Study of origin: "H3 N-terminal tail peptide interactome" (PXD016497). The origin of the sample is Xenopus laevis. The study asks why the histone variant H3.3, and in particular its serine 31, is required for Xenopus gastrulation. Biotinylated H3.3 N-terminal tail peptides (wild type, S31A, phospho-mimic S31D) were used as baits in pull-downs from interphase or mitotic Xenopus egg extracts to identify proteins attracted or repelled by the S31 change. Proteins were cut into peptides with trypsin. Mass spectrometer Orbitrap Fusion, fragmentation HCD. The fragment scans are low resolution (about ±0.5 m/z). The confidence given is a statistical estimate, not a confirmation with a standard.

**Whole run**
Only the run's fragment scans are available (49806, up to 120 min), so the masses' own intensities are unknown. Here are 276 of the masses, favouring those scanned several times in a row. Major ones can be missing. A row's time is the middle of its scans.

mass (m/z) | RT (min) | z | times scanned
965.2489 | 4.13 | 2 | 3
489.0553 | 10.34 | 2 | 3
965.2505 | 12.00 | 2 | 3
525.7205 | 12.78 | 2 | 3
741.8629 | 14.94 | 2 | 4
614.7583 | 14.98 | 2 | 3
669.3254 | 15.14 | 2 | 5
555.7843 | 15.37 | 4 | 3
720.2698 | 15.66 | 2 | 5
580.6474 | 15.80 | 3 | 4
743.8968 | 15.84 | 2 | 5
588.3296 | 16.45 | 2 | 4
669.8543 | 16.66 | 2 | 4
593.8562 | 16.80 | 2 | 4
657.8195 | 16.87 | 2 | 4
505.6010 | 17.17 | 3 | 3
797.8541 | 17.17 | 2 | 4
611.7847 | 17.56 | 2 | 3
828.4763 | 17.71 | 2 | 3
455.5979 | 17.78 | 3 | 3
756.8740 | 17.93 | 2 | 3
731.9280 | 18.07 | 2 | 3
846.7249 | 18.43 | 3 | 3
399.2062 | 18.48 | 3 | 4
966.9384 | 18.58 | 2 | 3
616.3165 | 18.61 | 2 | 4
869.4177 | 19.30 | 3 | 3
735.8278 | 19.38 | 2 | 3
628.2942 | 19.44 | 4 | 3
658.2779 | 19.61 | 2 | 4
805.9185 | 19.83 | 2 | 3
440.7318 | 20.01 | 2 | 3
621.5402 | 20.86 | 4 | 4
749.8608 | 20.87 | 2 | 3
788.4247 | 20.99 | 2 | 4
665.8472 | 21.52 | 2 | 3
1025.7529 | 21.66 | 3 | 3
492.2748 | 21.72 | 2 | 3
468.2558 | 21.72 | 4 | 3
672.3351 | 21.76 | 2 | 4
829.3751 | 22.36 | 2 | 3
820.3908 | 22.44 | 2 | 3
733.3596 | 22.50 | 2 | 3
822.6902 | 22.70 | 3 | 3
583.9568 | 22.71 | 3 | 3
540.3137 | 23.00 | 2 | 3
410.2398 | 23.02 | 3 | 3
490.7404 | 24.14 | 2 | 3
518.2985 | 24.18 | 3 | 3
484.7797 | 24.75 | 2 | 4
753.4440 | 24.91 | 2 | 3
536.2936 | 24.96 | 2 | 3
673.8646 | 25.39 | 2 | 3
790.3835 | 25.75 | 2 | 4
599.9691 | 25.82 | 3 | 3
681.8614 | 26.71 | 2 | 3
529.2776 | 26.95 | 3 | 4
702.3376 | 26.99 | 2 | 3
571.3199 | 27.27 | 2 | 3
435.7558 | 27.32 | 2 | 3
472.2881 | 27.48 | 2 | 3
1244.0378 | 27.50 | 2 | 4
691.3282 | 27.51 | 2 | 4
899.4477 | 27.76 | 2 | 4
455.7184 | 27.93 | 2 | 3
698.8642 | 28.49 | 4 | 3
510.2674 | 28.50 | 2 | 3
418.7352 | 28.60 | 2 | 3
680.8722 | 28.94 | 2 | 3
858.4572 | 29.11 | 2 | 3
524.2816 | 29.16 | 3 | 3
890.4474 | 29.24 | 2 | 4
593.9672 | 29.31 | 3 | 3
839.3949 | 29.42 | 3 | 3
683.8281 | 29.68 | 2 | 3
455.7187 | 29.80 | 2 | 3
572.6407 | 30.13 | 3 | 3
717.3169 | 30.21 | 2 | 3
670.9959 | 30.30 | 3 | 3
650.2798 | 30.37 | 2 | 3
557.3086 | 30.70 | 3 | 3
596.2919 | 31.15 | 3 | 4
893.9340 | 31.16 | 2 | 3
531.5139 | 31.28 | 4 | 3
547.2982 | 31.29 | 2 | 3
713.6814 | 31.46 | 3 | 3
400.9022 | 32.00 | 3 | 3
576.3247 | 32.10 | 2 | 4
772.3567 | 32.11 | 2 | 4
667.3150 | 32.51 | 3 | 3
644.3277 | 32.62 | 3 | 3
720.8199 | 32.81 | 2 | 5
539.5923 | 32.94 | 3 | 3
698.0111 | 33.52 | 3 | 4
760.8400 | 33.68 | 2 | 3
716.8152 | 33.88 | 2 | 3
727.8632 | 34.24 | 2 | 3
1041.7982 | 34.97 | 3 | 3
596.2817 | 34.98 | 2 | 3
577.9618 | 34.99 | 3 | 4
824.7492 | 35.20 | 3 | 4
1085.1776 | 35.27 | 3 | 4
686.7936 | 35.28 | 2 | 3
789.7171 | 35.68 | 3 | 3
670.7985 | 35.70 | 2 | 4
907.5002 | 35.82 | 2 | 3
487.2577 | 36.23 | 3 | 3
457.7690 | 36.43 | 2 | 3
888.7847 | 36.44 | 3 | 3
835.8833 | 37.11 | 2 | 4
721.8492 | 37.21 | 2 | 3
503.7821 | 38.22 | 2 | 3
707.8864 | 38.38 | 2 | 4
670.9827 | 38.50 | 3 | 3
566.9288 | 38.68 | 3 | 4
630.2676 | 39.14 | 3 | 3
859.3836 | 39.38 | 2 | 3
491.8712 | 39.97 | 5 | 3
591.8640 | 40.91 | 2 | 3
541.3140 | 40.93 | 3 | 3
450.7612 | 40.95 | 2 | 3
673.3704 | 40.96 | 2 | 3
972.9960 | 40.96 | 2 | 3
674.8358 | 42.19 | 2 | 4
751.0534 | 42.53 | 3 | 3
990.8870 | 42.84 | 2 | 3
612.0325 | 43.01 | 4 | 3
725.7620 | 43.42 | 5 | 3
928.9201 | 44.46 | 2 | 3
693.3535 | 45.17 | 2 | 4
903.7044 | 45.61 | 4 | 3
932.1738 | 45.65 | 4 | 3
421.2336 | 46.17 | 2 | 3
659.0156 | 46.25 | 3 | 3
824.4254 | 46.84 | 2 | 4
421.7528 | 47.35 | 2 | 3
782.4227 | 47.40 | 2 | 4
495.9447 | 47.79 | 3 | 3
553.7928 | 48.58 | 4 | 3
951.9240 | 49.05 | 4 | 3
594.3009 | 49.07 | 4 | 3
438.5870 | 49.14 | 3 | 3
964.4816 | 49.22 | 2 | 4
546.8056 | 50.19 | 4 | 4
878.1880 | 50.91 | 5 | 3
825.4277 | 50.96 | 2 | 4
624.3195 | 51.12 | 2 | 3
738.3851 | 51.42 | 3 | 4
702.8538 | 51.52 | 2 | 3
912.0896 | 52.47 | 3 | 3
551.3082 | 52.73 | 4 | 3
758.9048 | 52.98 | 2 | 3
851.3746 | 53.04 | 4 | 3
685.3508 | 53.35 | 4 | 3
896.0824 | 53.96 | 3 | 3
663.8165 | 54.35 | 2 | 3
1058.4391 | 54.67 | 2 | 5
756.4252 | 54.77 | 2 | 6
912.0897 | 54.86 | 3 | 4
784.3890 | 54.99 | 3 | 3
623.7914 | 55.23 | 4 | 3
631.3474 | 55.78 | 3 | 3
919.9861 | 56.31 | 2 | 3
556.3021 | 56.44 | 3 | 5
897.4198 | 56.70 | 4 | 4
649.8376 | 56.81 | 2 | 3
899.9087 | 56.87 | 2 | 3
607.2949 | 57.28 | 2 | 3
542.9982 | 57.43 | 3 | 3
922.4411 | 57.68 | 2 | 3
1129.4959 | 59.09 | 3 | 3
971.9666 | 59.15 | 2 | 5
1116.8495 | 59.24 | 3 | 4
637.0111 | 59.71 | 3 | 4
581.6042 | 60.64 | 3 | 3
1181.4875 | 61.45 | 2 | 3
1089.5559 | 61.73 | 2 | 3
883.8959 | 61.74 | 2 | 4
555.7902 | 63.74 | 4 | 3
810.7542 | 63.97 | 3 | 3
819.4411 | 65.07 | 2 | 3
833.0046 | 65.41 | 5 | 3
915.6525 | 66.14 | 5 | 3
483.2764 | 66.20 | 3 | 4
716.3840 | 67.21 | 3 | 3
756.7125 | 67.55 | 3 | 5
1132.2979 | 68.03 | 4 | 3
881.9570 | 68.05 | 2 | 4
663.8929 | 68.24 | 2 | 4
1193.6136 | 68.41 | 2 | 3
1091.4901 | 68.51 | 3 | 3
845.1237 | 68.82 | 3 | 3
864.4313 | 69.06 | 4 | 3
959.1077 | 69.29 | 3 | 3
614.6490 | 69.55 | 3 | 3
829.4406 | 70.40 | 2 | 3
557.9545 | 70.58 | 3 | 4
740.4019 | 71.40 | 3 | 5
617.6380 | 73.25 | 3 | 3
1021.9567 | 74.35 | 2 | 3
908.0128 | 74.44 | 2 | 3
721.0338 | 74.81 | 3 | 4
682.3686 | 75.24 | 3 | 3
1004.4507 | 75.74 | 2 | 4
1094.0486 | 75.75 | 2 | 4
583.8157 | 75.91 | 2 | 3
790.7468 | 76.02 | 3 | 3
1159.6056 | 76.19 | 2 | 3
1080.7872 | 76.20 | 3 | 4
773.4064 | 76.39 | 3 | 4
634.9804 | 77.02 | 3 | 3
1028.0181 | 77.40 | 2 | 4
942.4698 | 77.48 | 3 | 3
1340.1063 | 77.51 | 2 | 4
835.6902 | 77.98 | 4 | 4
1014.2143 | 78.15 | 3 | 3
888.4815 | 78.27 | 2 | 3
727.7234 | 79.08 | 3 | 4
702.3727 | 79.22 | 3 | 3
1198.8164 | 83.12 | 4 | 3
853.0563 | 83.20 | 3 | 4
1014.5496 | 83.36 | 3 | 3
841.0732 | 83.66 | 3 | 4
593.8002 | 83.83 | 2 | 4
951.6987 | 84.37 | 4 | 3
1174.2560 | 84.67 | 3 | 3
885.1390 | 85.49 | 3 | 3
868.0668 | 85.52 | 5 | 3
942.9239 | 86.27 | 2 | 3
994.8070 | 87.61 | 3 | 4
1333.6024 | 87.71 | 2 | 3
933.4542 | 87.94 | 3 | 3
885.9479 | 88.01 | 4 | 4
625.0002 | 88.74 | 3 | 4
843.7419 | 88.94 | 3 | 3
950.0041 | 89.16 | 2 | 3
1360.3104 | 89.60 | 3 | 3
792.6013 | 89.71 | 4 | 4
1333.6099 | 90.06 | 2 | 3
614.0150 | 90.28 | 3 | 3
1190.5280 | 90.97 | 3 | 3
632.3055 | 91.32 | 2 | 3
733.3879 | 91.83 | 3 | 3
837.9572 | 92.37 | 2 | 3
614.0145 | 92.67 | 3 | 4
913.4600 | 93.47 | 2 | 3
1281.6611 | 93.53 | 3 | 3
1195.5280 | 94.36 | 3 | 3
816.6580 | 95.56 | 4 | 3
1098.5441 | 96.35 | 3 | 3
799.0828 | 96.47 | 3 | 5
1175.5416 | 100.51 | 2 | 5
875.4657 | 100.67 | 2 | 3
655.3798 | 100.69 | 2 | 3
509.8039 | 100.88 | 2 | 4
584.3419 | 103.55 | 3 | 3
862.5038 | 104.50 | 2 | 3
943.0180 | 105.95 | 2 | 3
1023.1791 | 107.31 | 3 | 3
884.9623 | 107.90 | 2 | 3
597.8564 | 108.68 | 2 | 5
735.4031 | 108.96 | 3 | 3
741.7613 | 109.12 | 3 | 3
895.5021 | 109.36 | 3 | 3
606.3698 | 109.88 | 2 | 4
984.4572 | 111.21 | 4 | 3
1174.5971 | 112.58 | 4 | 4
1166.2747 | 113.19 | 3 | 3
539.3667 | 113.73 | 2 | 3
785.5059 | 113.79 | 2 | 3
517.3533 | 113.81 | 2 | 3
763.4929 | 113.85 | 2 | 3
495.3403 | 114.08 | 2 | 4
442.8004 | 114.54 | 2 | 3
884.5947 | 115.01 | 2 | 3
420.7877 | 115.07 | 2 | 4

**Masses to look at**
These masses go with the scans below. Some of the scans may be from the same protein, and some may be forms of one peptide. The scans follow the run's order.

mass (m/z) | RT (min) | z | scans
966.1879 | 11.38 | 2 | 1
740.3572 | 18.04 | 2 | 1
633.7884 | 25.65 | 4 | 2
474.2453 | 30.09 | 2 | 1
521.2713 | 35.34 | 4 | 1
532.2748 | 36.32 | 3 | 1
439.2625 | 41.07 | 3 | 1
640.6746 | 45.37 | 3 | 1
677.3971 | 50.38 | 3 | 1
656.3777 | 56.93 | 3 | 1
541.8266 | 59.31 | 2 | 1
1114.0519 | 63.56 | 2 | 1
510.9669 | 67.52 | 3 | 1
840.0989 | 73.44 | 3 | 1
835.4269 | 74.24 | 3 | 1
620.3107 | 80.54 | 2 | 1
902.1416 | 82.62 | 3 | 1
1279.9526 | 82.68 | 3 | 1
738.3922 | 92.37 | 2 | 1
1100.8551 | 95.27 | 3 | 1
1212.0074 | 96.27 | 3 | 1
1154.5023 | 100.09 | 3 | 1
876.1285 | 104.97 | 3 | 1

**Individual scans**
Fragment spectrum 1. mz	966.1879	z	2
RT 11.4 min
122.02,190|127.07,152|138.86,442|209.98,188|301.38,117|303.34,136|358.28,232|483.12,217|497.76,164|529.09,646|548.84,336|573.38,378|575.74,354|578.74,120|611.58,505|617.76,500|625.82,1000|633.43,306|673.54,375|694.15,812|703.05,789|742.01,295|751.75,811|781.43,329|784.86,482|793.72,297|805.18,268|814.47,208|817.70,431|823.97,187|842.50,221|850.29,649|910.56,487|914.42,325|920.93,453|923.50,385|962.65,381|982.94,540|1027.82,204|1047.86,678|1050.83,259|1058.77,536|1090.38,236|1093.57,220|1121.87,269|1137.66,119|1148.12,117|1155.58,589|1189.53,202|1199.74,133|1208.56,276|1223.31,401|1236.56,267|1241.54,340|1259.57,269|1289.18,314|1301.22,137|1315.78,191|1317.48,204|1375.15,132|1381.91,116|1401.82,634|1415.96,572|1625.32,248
Interpretation: not identified

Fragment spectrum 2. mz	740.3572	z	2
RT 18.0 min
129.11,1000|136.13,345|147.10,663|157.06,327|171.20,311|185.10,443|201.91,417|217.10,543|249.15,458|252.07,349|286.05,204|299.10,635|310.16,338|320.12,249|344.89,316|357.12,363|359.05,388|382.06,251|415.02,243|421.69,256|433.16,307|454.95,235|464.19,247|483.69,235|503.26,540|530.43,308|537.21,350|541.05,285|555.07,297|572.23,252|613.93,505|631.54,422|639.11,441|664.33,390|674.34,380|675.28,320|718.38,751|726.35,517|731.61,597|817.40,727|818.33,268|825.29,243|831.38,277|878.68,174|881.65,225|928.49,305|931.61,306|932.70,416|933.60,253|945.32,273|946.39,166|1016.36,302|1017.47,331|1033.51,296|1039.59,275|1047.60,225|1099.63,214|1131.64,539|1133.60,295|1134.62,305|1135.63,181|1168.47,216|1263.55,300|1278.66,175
Interpretation: SGGFDAQVSQEQVK 0.99
Protein: Uncharacterized protein NKAPD1 isoform X1 (nkapd1.S, A0A310TM09)
Peak assignments: {"129.11": "y1-H2O", "718.38": "y6", "817.40": "y7", "147.10": "y1", "731.61": "precursor-H2O^2", "503.26": "y4", "1131.64": "y10", "1016.36": "y9", "831.38": "b9-H2O", "818.33": "y7 M+1", "464.19": "b5", "1278.66": "y11"}

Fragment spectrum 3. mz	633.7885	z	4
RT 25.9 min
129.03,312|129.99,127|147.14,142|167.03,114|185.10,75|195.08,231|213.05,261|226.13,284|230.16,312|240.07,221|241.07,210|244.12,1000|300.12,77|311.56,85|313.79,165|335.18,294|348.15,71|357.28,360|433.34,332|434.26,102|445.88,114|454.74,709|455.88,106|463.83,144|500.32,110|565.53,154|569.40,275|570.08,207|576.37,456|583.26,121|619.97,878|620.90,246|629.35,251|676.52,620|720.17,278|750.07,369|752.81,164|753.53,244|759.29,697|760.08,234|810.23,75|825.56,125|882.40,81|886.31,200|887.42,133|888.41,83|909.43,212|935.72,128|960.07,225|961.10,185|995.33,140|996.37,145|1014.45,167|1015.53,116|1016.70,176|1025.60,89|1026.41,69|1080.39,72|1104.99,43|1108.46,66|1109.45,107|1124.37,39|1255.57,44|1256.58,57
Interpretation: EVKELYCYFCCHSNVEVHTTK 0.98
Protein: Glycosyltransferase family 92 protein (XB5947713.L, A0A1L8F5Z1)
Peak assignments: {"244.12": "b4^2 or y4^2", "576.37": "y10^2", "357.28": "b3", "433.34": "b7^2", "129.03": "y1-H2O", "230.16": "y2-H2O", "629.35": "precursor-H2O^4", "886.31": "y15^2", "1014.45": "y9", "752.81": "y13^2", "147.14": "y1", "825.56": "y14-H2O^2", "1015.53": "y9 M+1", "300.12": "b5^2"}

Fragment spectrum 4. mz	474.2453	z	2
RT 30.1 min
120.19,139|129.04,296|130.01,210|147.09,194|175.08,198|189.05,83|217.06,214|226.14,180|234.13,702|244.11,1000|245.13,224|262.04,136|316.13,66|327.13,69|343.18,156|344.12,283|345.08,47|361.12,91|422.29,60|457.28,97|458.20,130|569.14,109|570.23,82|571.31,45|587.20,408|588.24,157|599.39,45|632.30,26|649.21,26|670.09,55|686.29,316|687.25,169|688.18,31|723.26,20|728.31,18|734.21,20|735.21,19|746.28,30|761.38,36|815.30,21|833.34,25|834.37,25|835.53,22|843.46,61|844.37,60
Interpretation: NFVEDVPK 0.99
Protein: Arachidonate 12-lipoxygenase, 12R type S homeolog (alox12b.S, Q5FWK8)
Peak assignments: {"244.11": "y2", "234.13": "a2", "587.20": "y5", "686.29": "y6", "129.04": "y1-H2O", "344.12": "b3-NH3", "147.09": "y1", "226.14": "y2-H2O", "588.24": "y5 M+1", "343.18": "y3", "120.19": "Imm-F", "262.04": "b2", "458.20": "y4", "569.14": "y5-H2O", "361.12": "b3", "833.34": "y7", "815.30": "y7-H2O"}

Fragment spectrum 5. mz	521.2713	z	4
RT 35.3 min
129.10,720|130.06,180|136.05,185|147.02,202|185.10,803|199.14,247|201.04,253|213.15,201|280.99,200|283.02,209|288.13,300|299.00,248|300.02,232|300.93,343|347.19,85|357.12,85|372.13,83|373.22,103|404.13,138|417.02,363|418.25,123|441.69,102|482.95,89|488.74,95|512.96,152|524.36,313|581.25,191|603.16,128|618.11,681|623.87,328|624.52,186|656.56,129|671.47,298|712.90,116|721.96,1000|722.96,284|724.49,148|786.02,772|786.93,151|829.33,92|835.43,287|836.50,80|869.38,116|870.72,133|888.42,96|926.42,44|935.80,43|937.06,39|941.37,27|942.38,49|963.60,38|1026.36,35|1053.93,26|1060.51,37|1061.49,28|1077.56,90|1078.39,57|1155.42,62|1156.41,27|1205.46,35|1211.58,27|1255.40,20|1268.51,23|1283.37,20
Interpretation: LVEAVKTNYNDRFDEIR 0.99
Protein: 60S ribosomal protein L7a (XELAEV_18041589mg, A0A974C2F2)
Peak assignments: {"721.96": "y11^2", "185.10": "a2", "786.02": "y12^2", "417.02": "y3", "524.36": "y12^3", "288.13": "y2", "671.47": "y10^2", "835.43": "y6", "213.15": "b2", "581.25": "y14^3", "624.52": "b11^2", "136.05": "Imm-Y", "724.49": "b7-NH3", "870.72": "y14^2", "712.90": "y11-H2O^2", "836.50": "y6 M+1", "926.42": "y15-H2O^2", "935.80": "y15^2"}

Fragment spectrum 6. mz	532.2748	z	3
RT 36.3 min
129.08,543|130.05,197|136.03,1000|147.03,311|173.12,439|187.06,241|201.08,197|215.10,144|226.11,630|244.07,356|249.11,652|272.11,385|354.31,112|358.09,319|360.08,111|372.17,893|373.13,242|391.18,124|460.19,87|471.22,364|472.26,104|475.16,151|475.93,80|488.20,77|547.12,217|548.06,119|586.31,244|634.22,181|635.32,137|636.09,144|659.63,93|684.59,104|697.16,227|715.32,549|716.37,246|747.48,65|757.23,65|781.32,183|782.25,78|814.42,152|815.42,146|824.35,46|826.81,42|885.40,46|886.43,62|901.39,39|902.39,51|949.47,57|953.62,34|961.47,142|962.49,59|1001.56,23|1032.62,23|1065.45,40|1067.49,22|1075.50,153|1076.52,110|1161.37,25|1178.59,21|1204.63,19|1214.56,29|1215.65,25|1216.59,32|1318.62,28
Interpretation: YINENFVEDVPKK 0.99
Protein: Arachidonate 12-lipoxygenase, 12R type S homeolog (alox12b.S, Q5FWK8)
Peak assignments: {"136.03": "Imm-Y", "372.17": "y3", "249.11": "a2", "715.32": "y6", "129.08": "y1-H2O", "272.11": "y7^3", "471.22": "y4", "358.09": "y6^2", "147.03": "y1", "586.31": "y5", "187.06": "y3^2 or b3-H2O^2", "781.32": "b6", "634.22": "b5", "1075.50": "y9", "814.42": "y7", "961.47": "y8", "391.18": "b3 or b6^2", "1076.52": "y9 M+1", "472.26": "y4 M+1", "659.63": "y11^2", "782.25": "b6 M+1", "962.49": "y8 M+1", "1318.62": "y11", "1204.63": "y10"}

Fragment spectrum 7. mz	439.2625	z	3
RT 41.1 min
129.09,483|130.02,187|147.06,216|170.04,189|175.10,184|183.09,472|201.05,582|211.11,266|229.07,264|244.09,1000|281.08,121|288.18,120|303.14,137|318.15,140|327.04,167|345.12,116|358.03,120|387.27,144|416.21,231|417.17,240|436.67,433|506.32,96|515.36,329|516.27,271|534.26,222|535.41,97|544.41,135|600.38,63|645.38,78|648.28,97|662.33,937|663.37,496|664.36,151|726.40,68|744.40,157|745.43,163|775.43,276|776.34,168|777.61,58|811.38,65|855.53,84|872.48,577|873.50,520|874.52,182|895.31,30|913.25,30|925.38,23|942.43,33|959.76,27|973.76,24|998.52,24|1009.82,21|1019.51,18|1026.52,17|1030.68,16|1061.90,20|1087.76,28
Interpretation: VEGGTPLFVLRK 0.99
Protein: Dihydrolipoyllysine-residue succinyltransferase component of 2-oxoglutarate dehydrogenase complex, mitochondrial (dlst.L, A0A8J0TJJ4)
Peak assignments: {"662.33": "y5", "201.05": "a2", "872.48": "y7", "663.37": "y5 M+1", "129.09": "y1-H2O", "436.67": "y7^2", "515.36": "y4", "775.43": "y6", "211.11": "b2-H2O", "229.07": "b2", "416.21": "y3", "147.06": "y1", "776.34": "y6 M+1", "303.14": "y2", "544.41": "y10^2", "645.38": "y5-NH3", "1087.76": "y10", "1030.68": "y9"}

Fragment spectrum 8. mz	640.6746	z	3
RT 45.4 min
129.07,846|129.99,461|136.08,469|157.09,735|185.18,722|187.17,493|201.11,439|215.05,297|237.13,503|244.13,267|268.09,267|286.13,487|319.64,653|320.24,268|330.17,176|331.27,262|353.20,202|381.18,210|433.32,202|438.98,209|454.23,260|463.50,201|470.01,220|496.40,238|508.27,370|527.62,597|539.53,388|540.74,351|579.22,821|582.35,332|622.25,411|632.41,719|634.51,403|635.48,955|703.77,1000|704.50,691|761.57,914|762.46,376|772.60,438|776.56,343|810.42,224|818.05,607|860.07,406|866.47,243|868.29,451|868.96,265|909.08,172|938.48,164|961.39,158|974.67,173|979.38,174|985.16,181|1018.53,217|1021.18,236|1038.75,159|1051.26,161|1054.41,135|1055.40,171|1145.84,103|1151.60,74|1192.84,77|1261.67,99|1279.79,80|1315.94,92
Interpretation: ALTIDHSQPFGDLPRPR 0.99
Protein: AKT1 substrate 1 (Proline rich) S homeolog (akt1s1.S, Q6NRT7)
Peak assignments: {"703.77": "y12^2", "635.48": "y11^2", "761.57": "y13^2", "157.09": "a2 or y1-H2O", "185.18": "b2", "818.05": "y14^2", "527.62": "y9^2", "286.13": "b3", "868.29": "y15^2", "508.27": "y13^3 or y4-NH3", "268.09": "b3-H2O", "866.47": "b8", "496.40": "b5-H2O", "810.42": "y7", "381.18": "b4-H2O", "1054.41": "y9"}

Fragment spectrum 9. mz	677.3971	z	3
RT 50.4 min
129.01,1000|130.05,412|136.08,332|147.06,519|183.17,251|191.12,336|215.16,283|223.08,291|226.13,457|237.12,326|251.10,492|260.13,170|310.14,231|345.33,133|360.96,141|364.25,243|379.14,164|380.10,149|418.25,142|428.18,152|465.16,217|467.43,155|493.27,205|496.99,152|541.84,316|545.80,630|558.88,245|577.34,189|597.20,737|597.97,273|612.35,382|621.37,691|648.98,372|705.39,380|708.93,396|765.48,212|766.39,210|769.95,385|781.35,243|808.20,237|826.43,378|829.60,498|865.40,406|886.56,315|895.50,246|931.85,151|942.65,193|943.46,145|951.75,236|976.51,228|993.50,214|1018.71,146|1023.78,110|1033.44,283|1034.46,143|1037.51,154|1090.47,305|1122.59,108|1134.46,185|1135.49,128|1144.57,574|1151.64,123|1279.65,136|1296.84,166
Interpretation: KIHIELPNEQARLDILK 0.99
Protein: 26S proteasome regulatory subunit 10B (psmc6.L, A0A1L8F9T2)
Peak assignments: {"129.01": "y1-H2O", "597.20": "y15^3", "621.37": "b5", "147.06": "y1", "829.60": "b14^2", "769.95": "y13^2", "705.39": "y12^2", "826.43": "y14^2", "648.98": "y11^2", "951.75": "y16^2", "942.65": "b16^2 or y16-H2O^2", "260.13": "y2", "1296.84": "y11", "379.14": "b3"}

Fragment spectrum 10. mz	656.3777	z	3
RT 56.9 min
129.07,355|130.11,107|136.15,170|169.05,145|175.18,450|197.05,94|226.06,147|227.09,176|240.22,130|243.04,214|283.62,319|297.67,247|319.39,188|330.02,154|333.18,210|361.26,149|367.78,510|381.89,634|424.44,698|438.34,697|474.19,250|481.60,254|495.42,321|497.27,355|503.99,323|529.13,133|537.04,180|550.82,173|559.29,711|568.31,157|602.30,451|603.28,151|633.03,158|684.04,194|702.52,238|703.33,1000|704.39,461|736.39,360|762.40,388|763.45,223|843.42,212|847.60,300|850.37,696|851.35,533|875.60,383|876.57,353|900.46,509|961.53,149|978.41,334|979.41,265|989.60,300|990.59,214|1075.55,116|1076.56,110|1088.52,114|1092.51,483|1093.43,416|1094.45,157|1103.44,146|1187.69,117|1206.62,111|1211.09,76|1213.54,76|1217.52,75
Interpretation: RLKVPPAINQFTQALDR 0.99
Protein: 60S ribosomal protein L7a (XELAEV_18041589mg, A0A974C2F2)
Peak assignments: {"703.33": "y6", "559.29": "b10^2", "438.34": "b8^2", "850.37": "y7", "381.89": "b7^2", "1092.51": "y9", "704.39": "y6 M+1", "602.30": "y5", "175.18": "y1", "1093.43": "y9 M+1", "762.40": "b7", "875.60": "b8", "736.39": "y13^2", "129.07": "a1", "497.27": "b4", "978.41": "y8", "495.42": "b9^2", "989.60": "b9", "979.41": "y8 M+1", "474.19": "y4", "297.67": "b5^2", "763.45": "b7 M+1", "990.59": "b9 M+1", "550.82": "b10-NH3^2 or b10-H2O^2", "633.03": "b11^2"}

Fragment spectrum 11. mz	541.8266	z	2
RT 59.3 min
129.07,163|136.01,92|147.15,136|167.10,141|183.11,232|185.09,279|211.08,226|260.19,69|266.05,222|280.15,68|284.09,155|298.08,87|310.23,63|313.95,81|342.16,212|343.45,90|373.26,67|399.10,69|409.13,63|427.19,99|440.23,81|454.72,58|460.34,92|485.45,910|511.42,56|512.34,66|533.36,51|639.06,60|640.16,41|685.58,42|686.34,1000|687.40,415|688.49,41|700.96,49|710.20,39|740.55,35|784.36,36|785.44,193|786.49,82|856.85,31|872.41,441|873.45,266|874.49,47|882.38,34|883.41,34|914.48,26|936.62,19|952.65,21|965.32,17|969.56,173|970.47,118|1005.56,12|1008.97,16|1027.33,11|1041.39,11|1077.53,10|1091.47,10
Interpretation: LPSVPESLLK 0.99
Protein: Large ribosomal subunit protein uL30 (rpl7.L, Q3B8I3)
Peak assignments: {"686.34": "y6", "485.45": "y9^2", "872.41": "y8", "687.40": "y6 M+1", "873.45": "y8 M+1", "183.11": "a2", "211.08": "b2", "785.44": "y7", "969.56": "y9", "129.07": "y1-H2O", "147.15": "y1", "970.47": "y9 M+1", "460.34": "y4", "298.08": "b3", "786.49": "y7 M+1", "260.19": "y2", "280.15": "b3-H2O", "373.26": "y3", "710.20": "b7"}

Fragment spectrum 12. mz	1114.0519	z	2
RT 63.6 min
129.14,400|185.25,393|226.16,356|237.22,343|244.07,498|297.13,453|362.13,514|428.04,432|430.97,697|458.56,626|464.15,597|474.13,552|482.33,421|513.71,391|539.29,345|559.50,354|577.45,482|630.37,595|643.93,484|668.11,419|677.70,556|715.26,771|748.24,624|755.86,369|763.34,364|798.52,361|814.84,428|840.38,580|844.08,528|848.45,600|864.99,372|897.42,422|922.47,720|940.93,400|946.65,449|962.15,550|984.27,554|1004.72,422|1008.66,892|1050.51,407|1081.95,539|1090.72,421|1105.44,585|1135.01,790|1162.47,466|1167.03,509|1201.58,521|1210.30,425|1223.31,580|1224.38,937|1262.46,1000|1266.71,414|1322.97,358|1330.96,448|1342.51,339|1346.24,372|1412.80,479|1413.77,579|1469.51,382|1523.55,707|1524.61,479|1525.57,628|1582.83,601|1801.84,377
Interpretation: QSNPAFGLSTSSQSVSAFGQVK 0.90
Protein: Germinal-center associated nuclear protein (mcm3ap.L, A0A1L8EWK2)
Peak assignments: {"1224.38": "y12", "922.47": "y9", "430.97": "y4", "1525.57": "y15", "1582.83": "y16", "1412.80": "y14", "1050.51": "y10", "763.34": "y15^2"}

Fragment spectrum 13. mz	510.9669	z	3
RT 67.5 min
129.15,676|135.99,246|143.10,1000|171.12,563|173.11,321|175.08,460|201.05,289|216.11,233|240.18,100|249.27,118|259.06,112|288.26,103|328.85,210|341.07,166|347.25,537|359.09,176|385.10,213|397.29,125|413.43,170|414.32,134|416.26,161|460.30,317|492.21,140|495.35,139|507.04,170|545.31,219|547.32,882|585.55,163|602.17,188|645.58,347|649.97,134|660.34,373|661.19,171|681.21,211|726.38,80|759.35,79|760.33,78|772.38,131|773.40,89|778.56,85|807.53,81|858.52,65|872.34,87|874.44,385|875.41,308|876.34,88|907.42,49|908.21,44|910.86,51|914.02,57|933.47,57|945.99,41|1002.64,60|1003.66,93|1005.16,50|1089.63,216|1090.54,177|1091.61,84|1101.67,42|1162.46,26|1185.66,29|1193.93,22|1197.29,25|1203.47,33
Interpretation: GLASISKDVLSLATR 0.99
Protein: Acetyltransferase component of pyruvate dehydrogenase complex (dlat.L, A0AUS4)
Peak assignments: {"143.10": "a2", "547.32": "y5", "171.12": "b2", "347.25": "y3", "175.08": "y1", "874.44": "y8", "660.34": "y6", "645.58": "y12^2", "460.30": "y4", "545.31": "y10^2", "1089.63": "y10", "681.21": "y13^2", "602.17": "y11^2", "1090.54": "y10 M+1", "661.19": "y6 M+1", "772.38": "b8", "259.06": "y2-NH3", "759.35": "y7", "1002.64": "y9", "1185.66": "y11-NH3"}

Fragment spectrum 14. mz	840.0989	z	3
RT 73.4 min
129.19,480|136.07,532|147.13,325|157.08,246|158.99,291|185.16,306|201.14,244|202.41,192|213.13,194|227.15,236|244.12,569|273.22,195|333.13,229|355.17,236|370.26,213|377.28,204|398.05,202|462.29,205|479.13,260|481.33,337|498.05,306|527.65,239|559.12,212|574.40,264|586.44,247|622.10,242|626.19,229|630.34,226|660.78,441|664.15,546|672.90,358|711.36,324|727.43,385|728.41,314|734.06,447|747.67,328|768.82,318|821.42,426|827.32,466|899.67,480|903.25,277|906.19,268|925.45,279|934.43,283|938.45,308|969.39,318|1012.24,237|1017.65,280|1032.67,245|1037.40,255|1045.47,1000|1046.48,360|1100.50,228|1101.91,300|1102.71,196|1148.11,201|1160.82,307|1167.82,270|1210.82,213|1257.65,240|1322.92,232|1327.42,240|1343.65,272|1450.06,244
Interpretation: AIVKDVLEGYNGTIFAYGQTSSGK 0.90
Protein: a variant or close relative of Kinesin-like protein (KHC, A5XAW2)
Peak assignments: {"1045.47": "y10", "664.15": "y7", "136.07": "Imm-Y", "827.32": "y8", "1046.48": "y10 M+1", "147.13": "y1", "185.16": "b2", "925.45": "b9", "1343.65": "b13-NH3", "1167.82": "y22^2", "479.13": "y5", "157.08": "a2", "630.34": "y12^2 or b12^2", "370.26": "b7^2", "462.29": "y5-NH3", "273.22": "y3-H2O"}

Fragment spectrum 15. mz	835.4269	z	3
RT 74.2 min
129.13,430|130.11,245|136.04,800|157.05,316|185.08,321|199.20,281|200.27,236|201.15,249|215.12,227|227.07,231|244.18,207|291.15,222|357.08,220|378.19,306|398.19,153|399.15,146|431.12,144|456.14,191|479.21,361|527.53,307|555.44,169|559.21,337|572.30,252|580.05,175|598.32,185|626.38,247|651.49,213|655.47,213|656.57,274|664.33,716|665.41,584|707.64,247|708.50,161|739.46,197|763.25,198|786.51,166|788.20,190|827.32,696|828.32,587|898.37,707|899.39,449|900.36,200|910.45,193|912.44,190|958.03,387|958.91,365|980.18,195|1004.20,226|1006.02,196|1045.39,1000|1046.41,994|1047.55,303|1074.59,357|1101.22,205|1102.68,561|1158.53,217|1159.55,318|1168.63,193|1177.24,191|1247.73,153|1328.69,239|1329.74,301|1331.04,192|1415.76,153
Interpretation: AIVKDVLDGYNGTIFAYGQTSSGK 0.99
Protein: Kinesin-like protein (KHC, A5XAW2)
Peak assignments: {"1045.39": "y10", "136.04": "Imm-Y", "664.33": "y7", "898.37": "y9", "827.32": "y8", "899.39": "y9 M+1", "129.13": "y1-H2O", "479.21": "y5", "1074.59": "b10", "185.08": "b2", "157.05": "a2", "378.19": "y4", "626.38": "b6", "1328.69": "b13-H2O", "291.15": "y3", "1158.53": "y11", "739.46": "b7", "456.14": "b9^2", "912.44": "b17-NH3^2 or b17-H2O^2", "598.32": "a6", "580.05": "y11^2"}

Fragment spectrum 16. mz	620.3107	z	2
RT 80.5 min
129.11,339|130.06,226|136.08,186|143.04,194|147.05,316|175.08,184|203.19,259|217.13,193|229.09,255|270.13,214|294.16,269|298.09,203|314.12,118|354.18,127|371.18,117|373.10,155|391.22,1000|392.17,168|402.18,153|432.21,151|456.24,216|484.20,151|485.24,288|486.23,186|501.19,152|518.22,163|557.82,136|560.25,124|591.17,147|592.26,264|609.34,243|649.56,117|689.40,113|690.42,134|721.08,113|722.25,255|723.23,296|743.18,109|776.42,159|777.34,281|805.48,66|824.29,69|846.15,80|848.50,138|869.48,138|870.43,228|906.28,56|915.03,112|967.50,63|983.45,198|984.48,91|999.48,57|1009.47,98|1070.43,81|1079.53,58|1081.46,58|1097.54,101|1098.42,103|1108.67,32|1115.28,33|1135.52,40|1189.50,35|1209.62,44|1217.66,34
Interpretation: AANNFLW[+31.9898]PFK 0.90
Protein: Large ribosomal subunit protein uL30 (rpl7.L, Q3B8I3)
Peak assignments: {"391.22": "y3", "129.11": "y1-H2O", "147.05": "y1", "294.16": "y2", "592.26": "y4-NH3", "229.09": "a3", "722.25": "y5", "609.34": "y4", "983.45": "y7", "143.04": "b2", "392.17": "y3 M+1", "518.22": "b5", "373.10": "y3-H2O", "501.19": "b5-NH3", "591.17": "y4-H2O", "869.48": "y6", "354.18": "b4-NH3", "371.18": "b4", "1097.54": "y8", "984.48": "y7 M+1", "1079.53": "y8-H2O"}

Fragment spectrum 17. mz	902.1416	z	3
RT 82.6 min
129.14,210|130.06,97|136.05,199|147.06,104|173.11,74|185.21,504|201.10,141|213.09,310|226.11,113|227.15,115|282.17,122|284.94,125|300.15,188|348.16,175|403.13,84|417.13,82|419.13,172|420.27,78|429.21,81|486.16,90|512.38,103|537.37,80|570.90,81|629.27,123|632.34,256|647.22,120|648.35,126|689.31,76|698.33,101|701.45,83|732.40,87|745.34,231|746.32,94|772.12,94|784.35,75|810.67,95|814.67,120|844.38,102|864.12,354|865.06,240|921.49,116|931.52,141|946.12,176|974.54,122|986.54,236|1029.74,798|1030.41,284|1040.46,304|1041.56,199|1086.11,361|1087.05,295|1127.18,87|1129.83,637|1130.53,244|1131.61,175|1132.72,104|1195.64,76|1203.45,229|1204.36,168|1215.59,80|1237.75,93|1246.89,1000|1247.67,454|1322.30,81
Interpretation: VLSFSLSEDVRPQDTVSVIGGVAGGSK 0.99
Protein: Aminopeptidase (LOC733291, A4IFW8)
Peak assignments: {"1246.89": "y25^2", "1029.74": "y21^2", "1129.83": "y23^2", "185.21": "a2", "1086.11": "y22^2", "864.12": "y18^2", "213.09": "b2", "1030.41": "y12", "632.34": "y8", "745.34": "y9", "1203.45": "y24^2", "129.14": "y1-H2O", "300.15": "b3", "348.16": "y4", "419.13": "y5", "931.52": "y11", "629.27": "b6-H2O", "282.17": "b3-H2O", "647.22": "b6", "814.67": "y17^2", "921.49": "y19^2", "147.06": "y1", "844.38": "y10", "746.32": "y9 M+1", "1237.75": "y25-H2O^2", "429.21": "b4-H2O", "1215.59": "b11-H2O"}

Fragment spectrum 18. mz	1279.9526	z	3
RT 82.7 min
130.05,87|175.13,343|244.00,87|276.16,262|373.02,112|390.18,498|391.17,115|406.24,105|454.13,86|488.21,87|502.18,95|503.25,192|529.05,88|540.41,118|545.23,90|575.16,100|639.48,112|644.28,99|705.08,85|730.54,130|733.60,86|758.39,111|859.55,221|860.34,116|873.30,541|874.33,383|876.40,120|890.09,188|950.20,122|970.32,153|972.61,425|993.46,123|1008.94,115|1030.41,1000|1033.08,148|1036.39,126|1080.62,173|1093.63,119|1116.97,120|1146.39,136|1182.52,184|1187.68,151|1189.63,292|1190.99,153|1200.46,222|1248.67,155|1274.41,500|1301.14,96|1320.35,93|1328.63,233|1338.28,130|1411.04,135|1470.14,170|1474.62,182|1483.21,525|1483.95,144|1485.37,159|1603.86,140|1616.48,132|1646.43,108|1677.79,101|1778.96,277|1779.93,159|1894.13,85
Interpretation: YLPREVDPLVYN[+0.9840]MSHEDPGSVSYSEIGGLSEQIR 0.55 / YLPREVDPLVYNMSHEDPGSVSYSEIGGLSEQIR isolated at M+1 0.30
A deamidated peptide is hard to tell from a heavier isotope of the unmodified one.
Protein: a variant or close relative of 26S proteasome regulatory subunit 10B (psmc6.L, A0A1L8F9T2)
Peak assignments under the best match: {"1030.41": "b17^2", "873.30": "b7", "1483.21": "y27^2", "972.61": "y9", "874.33": "b7 M+1", "175.13": "y1", "1189.63": "y22^2", "1778.96": "y17", "1328.63": "y24^2 or b11-NH3", "1200.46": "b21^2", "859.55": "y8", "890.09": "y17^2", "1182.52": "b10", "1080.62": "y20^2", "1779.93": "y17 M+1", "970.32": "b8", "1603.86": "b29^2", "758.39": "b6", "545.23": "y4", "1894.13": "y18"}

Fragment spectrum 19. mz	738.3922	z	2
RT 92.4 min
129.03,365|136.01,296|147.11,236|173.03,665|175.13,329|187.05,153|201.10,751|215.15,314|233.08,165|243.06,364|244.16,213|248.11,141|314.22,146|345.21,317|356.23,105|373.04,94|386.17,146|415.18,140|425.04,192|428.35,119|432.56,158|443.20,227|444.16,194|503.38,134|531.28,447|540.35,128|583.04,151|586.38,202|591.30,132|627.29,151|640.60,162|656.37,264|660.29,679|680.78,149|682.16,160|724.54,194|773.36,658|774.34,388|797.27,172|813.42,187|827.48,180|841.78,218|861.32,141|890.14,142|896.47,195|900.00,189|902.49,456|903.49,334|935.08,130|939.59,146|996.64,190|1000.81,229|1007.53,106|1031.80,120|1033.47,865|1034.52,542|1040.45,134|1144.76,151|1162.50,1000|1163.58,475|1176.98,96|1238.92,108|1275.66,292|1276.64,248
Interpretation: SLLEMELESVGIR 0.99
Protein: Developmentally-regulated GTP-binding protein 2 (drg2.S, Q76FS4)
Peak assignments: {"1162.50": "y10", "1033.47": "y9", "201.10": "b2", "660.29": "y6", "173.03": "a2", "773.36": "y7", "1034.52": "y9 M+1", "1163.58": "y10 M+1", "902.49": "y8", "531.28": "y5", "774.34": "y7 M+1", "903.49": "y8 M+1", "175.13": "y1", "345.21": "y3", "1275.66": "y11", "1276.64": "y11 M+1", "443.20": "b4", "314.22": "b3", "415.18": "a4"}

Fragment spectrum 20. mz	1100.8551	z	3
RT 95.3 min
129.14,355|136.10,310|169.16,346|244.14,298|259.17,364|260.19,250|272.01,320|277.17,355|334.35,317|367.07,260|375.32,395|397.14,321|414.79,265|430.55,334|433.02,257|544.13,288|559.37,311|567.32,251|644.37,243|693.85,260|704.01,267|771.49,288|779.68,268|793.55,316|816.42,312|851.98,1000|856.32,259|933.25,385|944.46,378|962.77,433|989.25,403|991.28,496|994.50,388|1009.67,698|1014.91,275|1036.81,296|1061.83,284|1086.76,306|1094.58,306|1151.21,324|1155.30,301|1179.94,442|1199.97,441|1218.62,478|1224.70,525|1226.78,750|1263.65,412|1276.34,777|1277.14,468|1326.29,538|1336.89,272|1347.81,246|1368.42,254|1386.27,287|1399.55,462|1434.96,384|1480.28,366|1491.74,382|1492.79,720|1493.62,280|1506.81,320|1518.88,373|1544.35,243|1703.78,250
Interpretation: ANMDAFVVDNFVNN[+0.9840]EKPAVTLASNFTDAER 0.25 / ANMDAFVVDNFVN[+0.9840]NEKPAVTLASNFTDAER 0.20 / ANMDAFVVDN[+0.9840]FVNNEKPAVTLASNFTDAER 0.20 / AN[+0.9840]MDAFVVDNFVNNEKPAVTLASNFTDAER 0.10
Localization is not certain.
Protein: Kinesin-like protein (KHC, A5XAW2), if the peptide is right
Peak assignments under the best match: {"1492.79": "y27^2", "1326.29": "y24^2", "1224.70": "y11 or b11", "1399.55": "y25^2", "375.32": "y3", "1491.74": "y14"}

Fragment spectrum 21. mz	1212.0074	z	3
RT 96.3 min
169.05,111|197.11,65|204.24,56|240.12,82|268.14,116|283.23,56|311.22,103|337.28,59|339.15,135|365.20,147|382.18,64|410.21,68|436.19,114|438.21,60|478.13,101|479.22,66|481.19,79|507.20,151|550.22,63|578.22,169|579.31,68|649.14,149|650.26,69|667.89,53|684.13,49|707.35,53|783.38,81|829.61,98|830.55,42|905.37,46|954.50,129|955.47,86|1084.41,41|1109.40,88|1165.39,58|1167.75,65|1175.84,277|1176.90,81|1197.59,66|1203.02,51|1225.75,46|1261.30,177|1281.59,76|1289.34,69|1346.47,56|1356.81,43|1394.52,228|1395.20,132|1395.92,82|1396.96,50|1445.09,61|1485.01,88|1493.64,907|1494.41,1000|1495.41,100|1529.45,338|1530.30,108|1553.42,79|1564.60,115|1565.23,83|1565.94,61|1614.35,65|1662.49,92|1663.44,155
Interpretation: AAPAPVAAPTPAVAVPSPAVAAVPSGVFTDVPISNIRR 0.90
Protein: Acetyltransferase component of pyruvate dehydrogenase complex (dlat.L, A0AUS4)
Peak assignments: {"1493.64": "y30^2", "1175.84": "y23^2", "1394.52": "y28^2", "578.22": "b7", "507.20": "b6", "954.50": "y8", "1564.60": "y32^2", "311.22": "b4", "829.61": "y15^2", "1662.49": "y34^2", "1109.40": "b26^2", "955.47": "y8 M+1", "240.12": "b3", "783.38": "b18^2", "579.31": "b7 M+1", "1614.35": "y33^2", "550.22": "a7", "1565.94": "b18"}

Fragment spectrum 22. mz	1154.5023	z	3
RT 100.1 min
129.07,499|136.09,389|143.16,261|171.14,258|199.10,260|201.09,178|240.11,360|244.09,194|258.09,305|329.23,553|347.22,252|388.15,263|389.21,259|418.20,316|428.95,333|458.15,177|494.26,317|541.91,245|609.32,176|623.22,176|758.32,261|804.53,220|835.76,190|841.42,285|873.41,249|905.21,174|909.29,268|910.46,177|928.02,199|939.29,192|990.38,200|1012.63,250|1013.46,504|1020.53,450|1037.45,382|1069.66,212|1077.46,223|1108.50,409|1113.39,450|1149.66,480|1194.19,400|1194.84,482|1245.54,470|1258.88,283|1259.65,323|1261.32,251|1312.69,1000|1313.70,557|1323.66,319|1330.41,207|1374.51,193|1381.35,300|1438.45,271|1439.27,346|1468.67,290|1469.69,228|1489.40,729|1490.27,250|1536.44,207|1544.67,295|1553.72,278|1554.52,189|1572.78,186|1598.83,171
Interpretation: LSGVETDDEEYAEFEEMLEHAQTAQDFATR 0.99
Protein: Vacuole membrane protein 1 (vmp1, Q6INE8)
Peak assignments: {"1245.54": "y11", "1108.50": "y10", "1194.19": "y20^2", "136.09": "Imm-Y", "1037.45": "y9", "240.11": "b3-H2O", "494.26": "y4", "258.09": "b3", "1258.88": "y21^2", "1438.45": "b13", "909.29": "y8", "347.22": "y3", "1012.63": "y17^2", "1077.46": "y18^2", "1374.51": "y12", "939.29": "y16^2", "201.09": "b2", "910.46": "y8 M+1", "623.22": "y11^2", "609.32": "y5"}

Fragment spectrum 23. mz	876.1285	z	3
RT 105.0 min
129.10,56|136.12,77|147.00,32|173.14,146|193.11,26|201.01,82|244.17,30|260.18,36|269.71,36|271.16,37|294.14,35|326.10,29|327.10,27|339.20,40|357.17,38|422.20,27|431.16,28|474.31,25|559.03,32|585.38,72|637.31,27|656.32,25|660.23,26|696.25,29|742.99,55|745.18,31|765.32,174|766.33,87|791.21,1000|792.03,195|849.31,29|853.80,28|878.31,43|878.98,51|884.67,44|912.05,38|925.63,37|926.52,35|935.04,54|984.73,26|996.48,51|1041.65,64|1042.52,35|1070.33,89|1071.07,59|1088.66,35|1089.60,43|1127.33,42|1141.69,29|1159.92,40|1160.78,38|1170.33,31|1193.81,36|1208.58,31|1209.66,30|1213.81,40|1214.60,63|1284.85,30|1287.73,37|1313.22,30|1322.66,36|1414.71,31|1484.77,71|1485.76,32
Interpretation: SLSSLGNVISALAEGSVYIPYRDSK 0.99
Protein: Kinesin-like protein (KHC, A5XAW2)
Peak assignments: {"791.21": "y14-NH3^2", "765.32": "y6", "173.14": "a2", "1070.33": "y20^2", "766.33": "y6 M+1", "201.01": "b2", "136.12": "Imm-Y", "1484.77": "y13", "129.10": "y1-H2O", "742.99": "y13^2", "935.04": "y17^2", "357.17": "b4-H2O", "260.18": "a3", "147.00": "y1", "1485.76": "y13 M+1", "1170.33": "y22^2", "984.73": "y18^2"}

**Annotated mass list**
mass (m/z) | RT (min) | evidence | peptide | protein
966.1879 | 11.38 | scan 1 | unknown | -
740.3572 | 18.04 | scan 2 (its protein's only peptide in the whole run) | SGGFDAQVSQEQVK | nkapd1.S (rests on one peptide)
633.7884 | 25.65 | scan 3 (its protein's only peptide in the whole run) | EVKELYCYFCCHSNVEVHTTK | Glycosyltransferase family 92 protein (A0A1L8F5Z1) (rests on one peptide)
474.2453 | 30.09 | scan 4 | NFVEDVPK | alox12b.S
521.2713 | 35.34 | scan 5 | LVEAVKTNYNDRFDEIR | 60S ribosomal protein L7a (A0A974C2F2)
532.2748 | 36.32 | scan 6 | YINENFVEDVPKK | alox12b.S
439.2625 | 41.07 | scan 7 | VEGGTPLFVLRK | dlst.L
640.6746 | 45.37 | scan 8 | ALTIDHSQPFGDLPRPR | akt1s1.S
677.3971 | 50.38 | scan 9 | KIHIELPNEQARLDILK | psmc6.L
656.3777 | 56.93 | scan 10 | RLKVPPAINQFTQALDR | 60S ribosomal protein L7a (A0A974C2F2)
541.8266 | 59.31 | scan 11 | LPSVPESLLK | rpl7.L
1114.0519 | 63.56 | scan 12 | QSNPAFGLSTSSQSVSAFGQVK | mcm3ap.L
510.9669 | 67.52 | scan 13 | GLASISKDVLSLATR | dlat.L
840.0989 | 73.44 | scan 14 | AIVKDVLEGYNGTIFAYGQTSSGK | a variant or close relative of KHC
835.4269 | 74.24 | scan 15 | AIVKDVLDGYNGTIFAYGQTSSGK | KHC
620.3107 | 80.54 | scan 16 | AANNFLW[+31.9898]PFK | rpl7.L
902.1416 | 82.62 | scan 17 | VLSFSLSEDVRPQDTVSVIGGVAGGSK | Aminopeptidase (A4IFW8)
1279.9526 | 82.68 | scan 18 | YLPREVDPLVYN[+0.9840]MSHEDPGSVSYSEIGGLSEQIR (uncertain) | a variant or close relative of psmc6.L
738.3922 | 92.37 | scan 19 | SLLEMELESVGIR | drg2.S
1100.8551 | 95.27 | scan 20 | ANMDAFVVDNFVNN[+0.9840]EKPAVTLASNFTDAER (only a guess) | KHC, if the peptide is right
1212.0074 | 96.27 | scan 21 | AAPAPVAAPTPAVAVPSPAVAAVPSGVFTDVPISNIRR | dlat.L
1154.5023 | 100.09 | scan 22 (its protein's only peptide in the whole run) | LSGVETDDEEYAEFEEMLEHAQTAQDFATR | vmp1 (rests on one peptide)
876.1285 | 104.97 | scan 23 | SLSSLGNVISALAEGSVYIPYRDSK | KHC

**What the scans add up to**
- Scans 4 and 6: 2 peptides of Arachidonate 12-lipoxygenase, 12R type S homeolog (alox12b.S, Q5FWK8). These scans cover residues 617-629 of its 670 residues.
- Scans 5 and 10: 2 peptides of 60S ribosomal protein L7a (XELAEV_18041589mg, A0A974C2F2). These scans cover residues 100-116 and 245-261 of its 293 residues.
- Scans 9 and 18: 2 peptides of 26S proteasome regulatory subunit 10B (psmc6.L, A0A1L8F9T2) or of its close relatives.
- Scans 11 and 16: 2 peptides of Large ribosomal subunit protein uL30 (rpl7.L, Q3B8I3). These scans cover residues 9-18 and 201-210 of its 246 residues.
- Scans 13 and 21: 2 peptides of Acetyltransferase component of pyruvate dehydrogenase complex (dlat.L, A0AUS4). These scans cover residues 373-410 and 514-528 of its 628 residues.
- Scans 14, 15 and 23: 3 peptides of Kinesin-like protein (KHC, A5XAW2) or of its close relatives. Scan 20 may belong here too.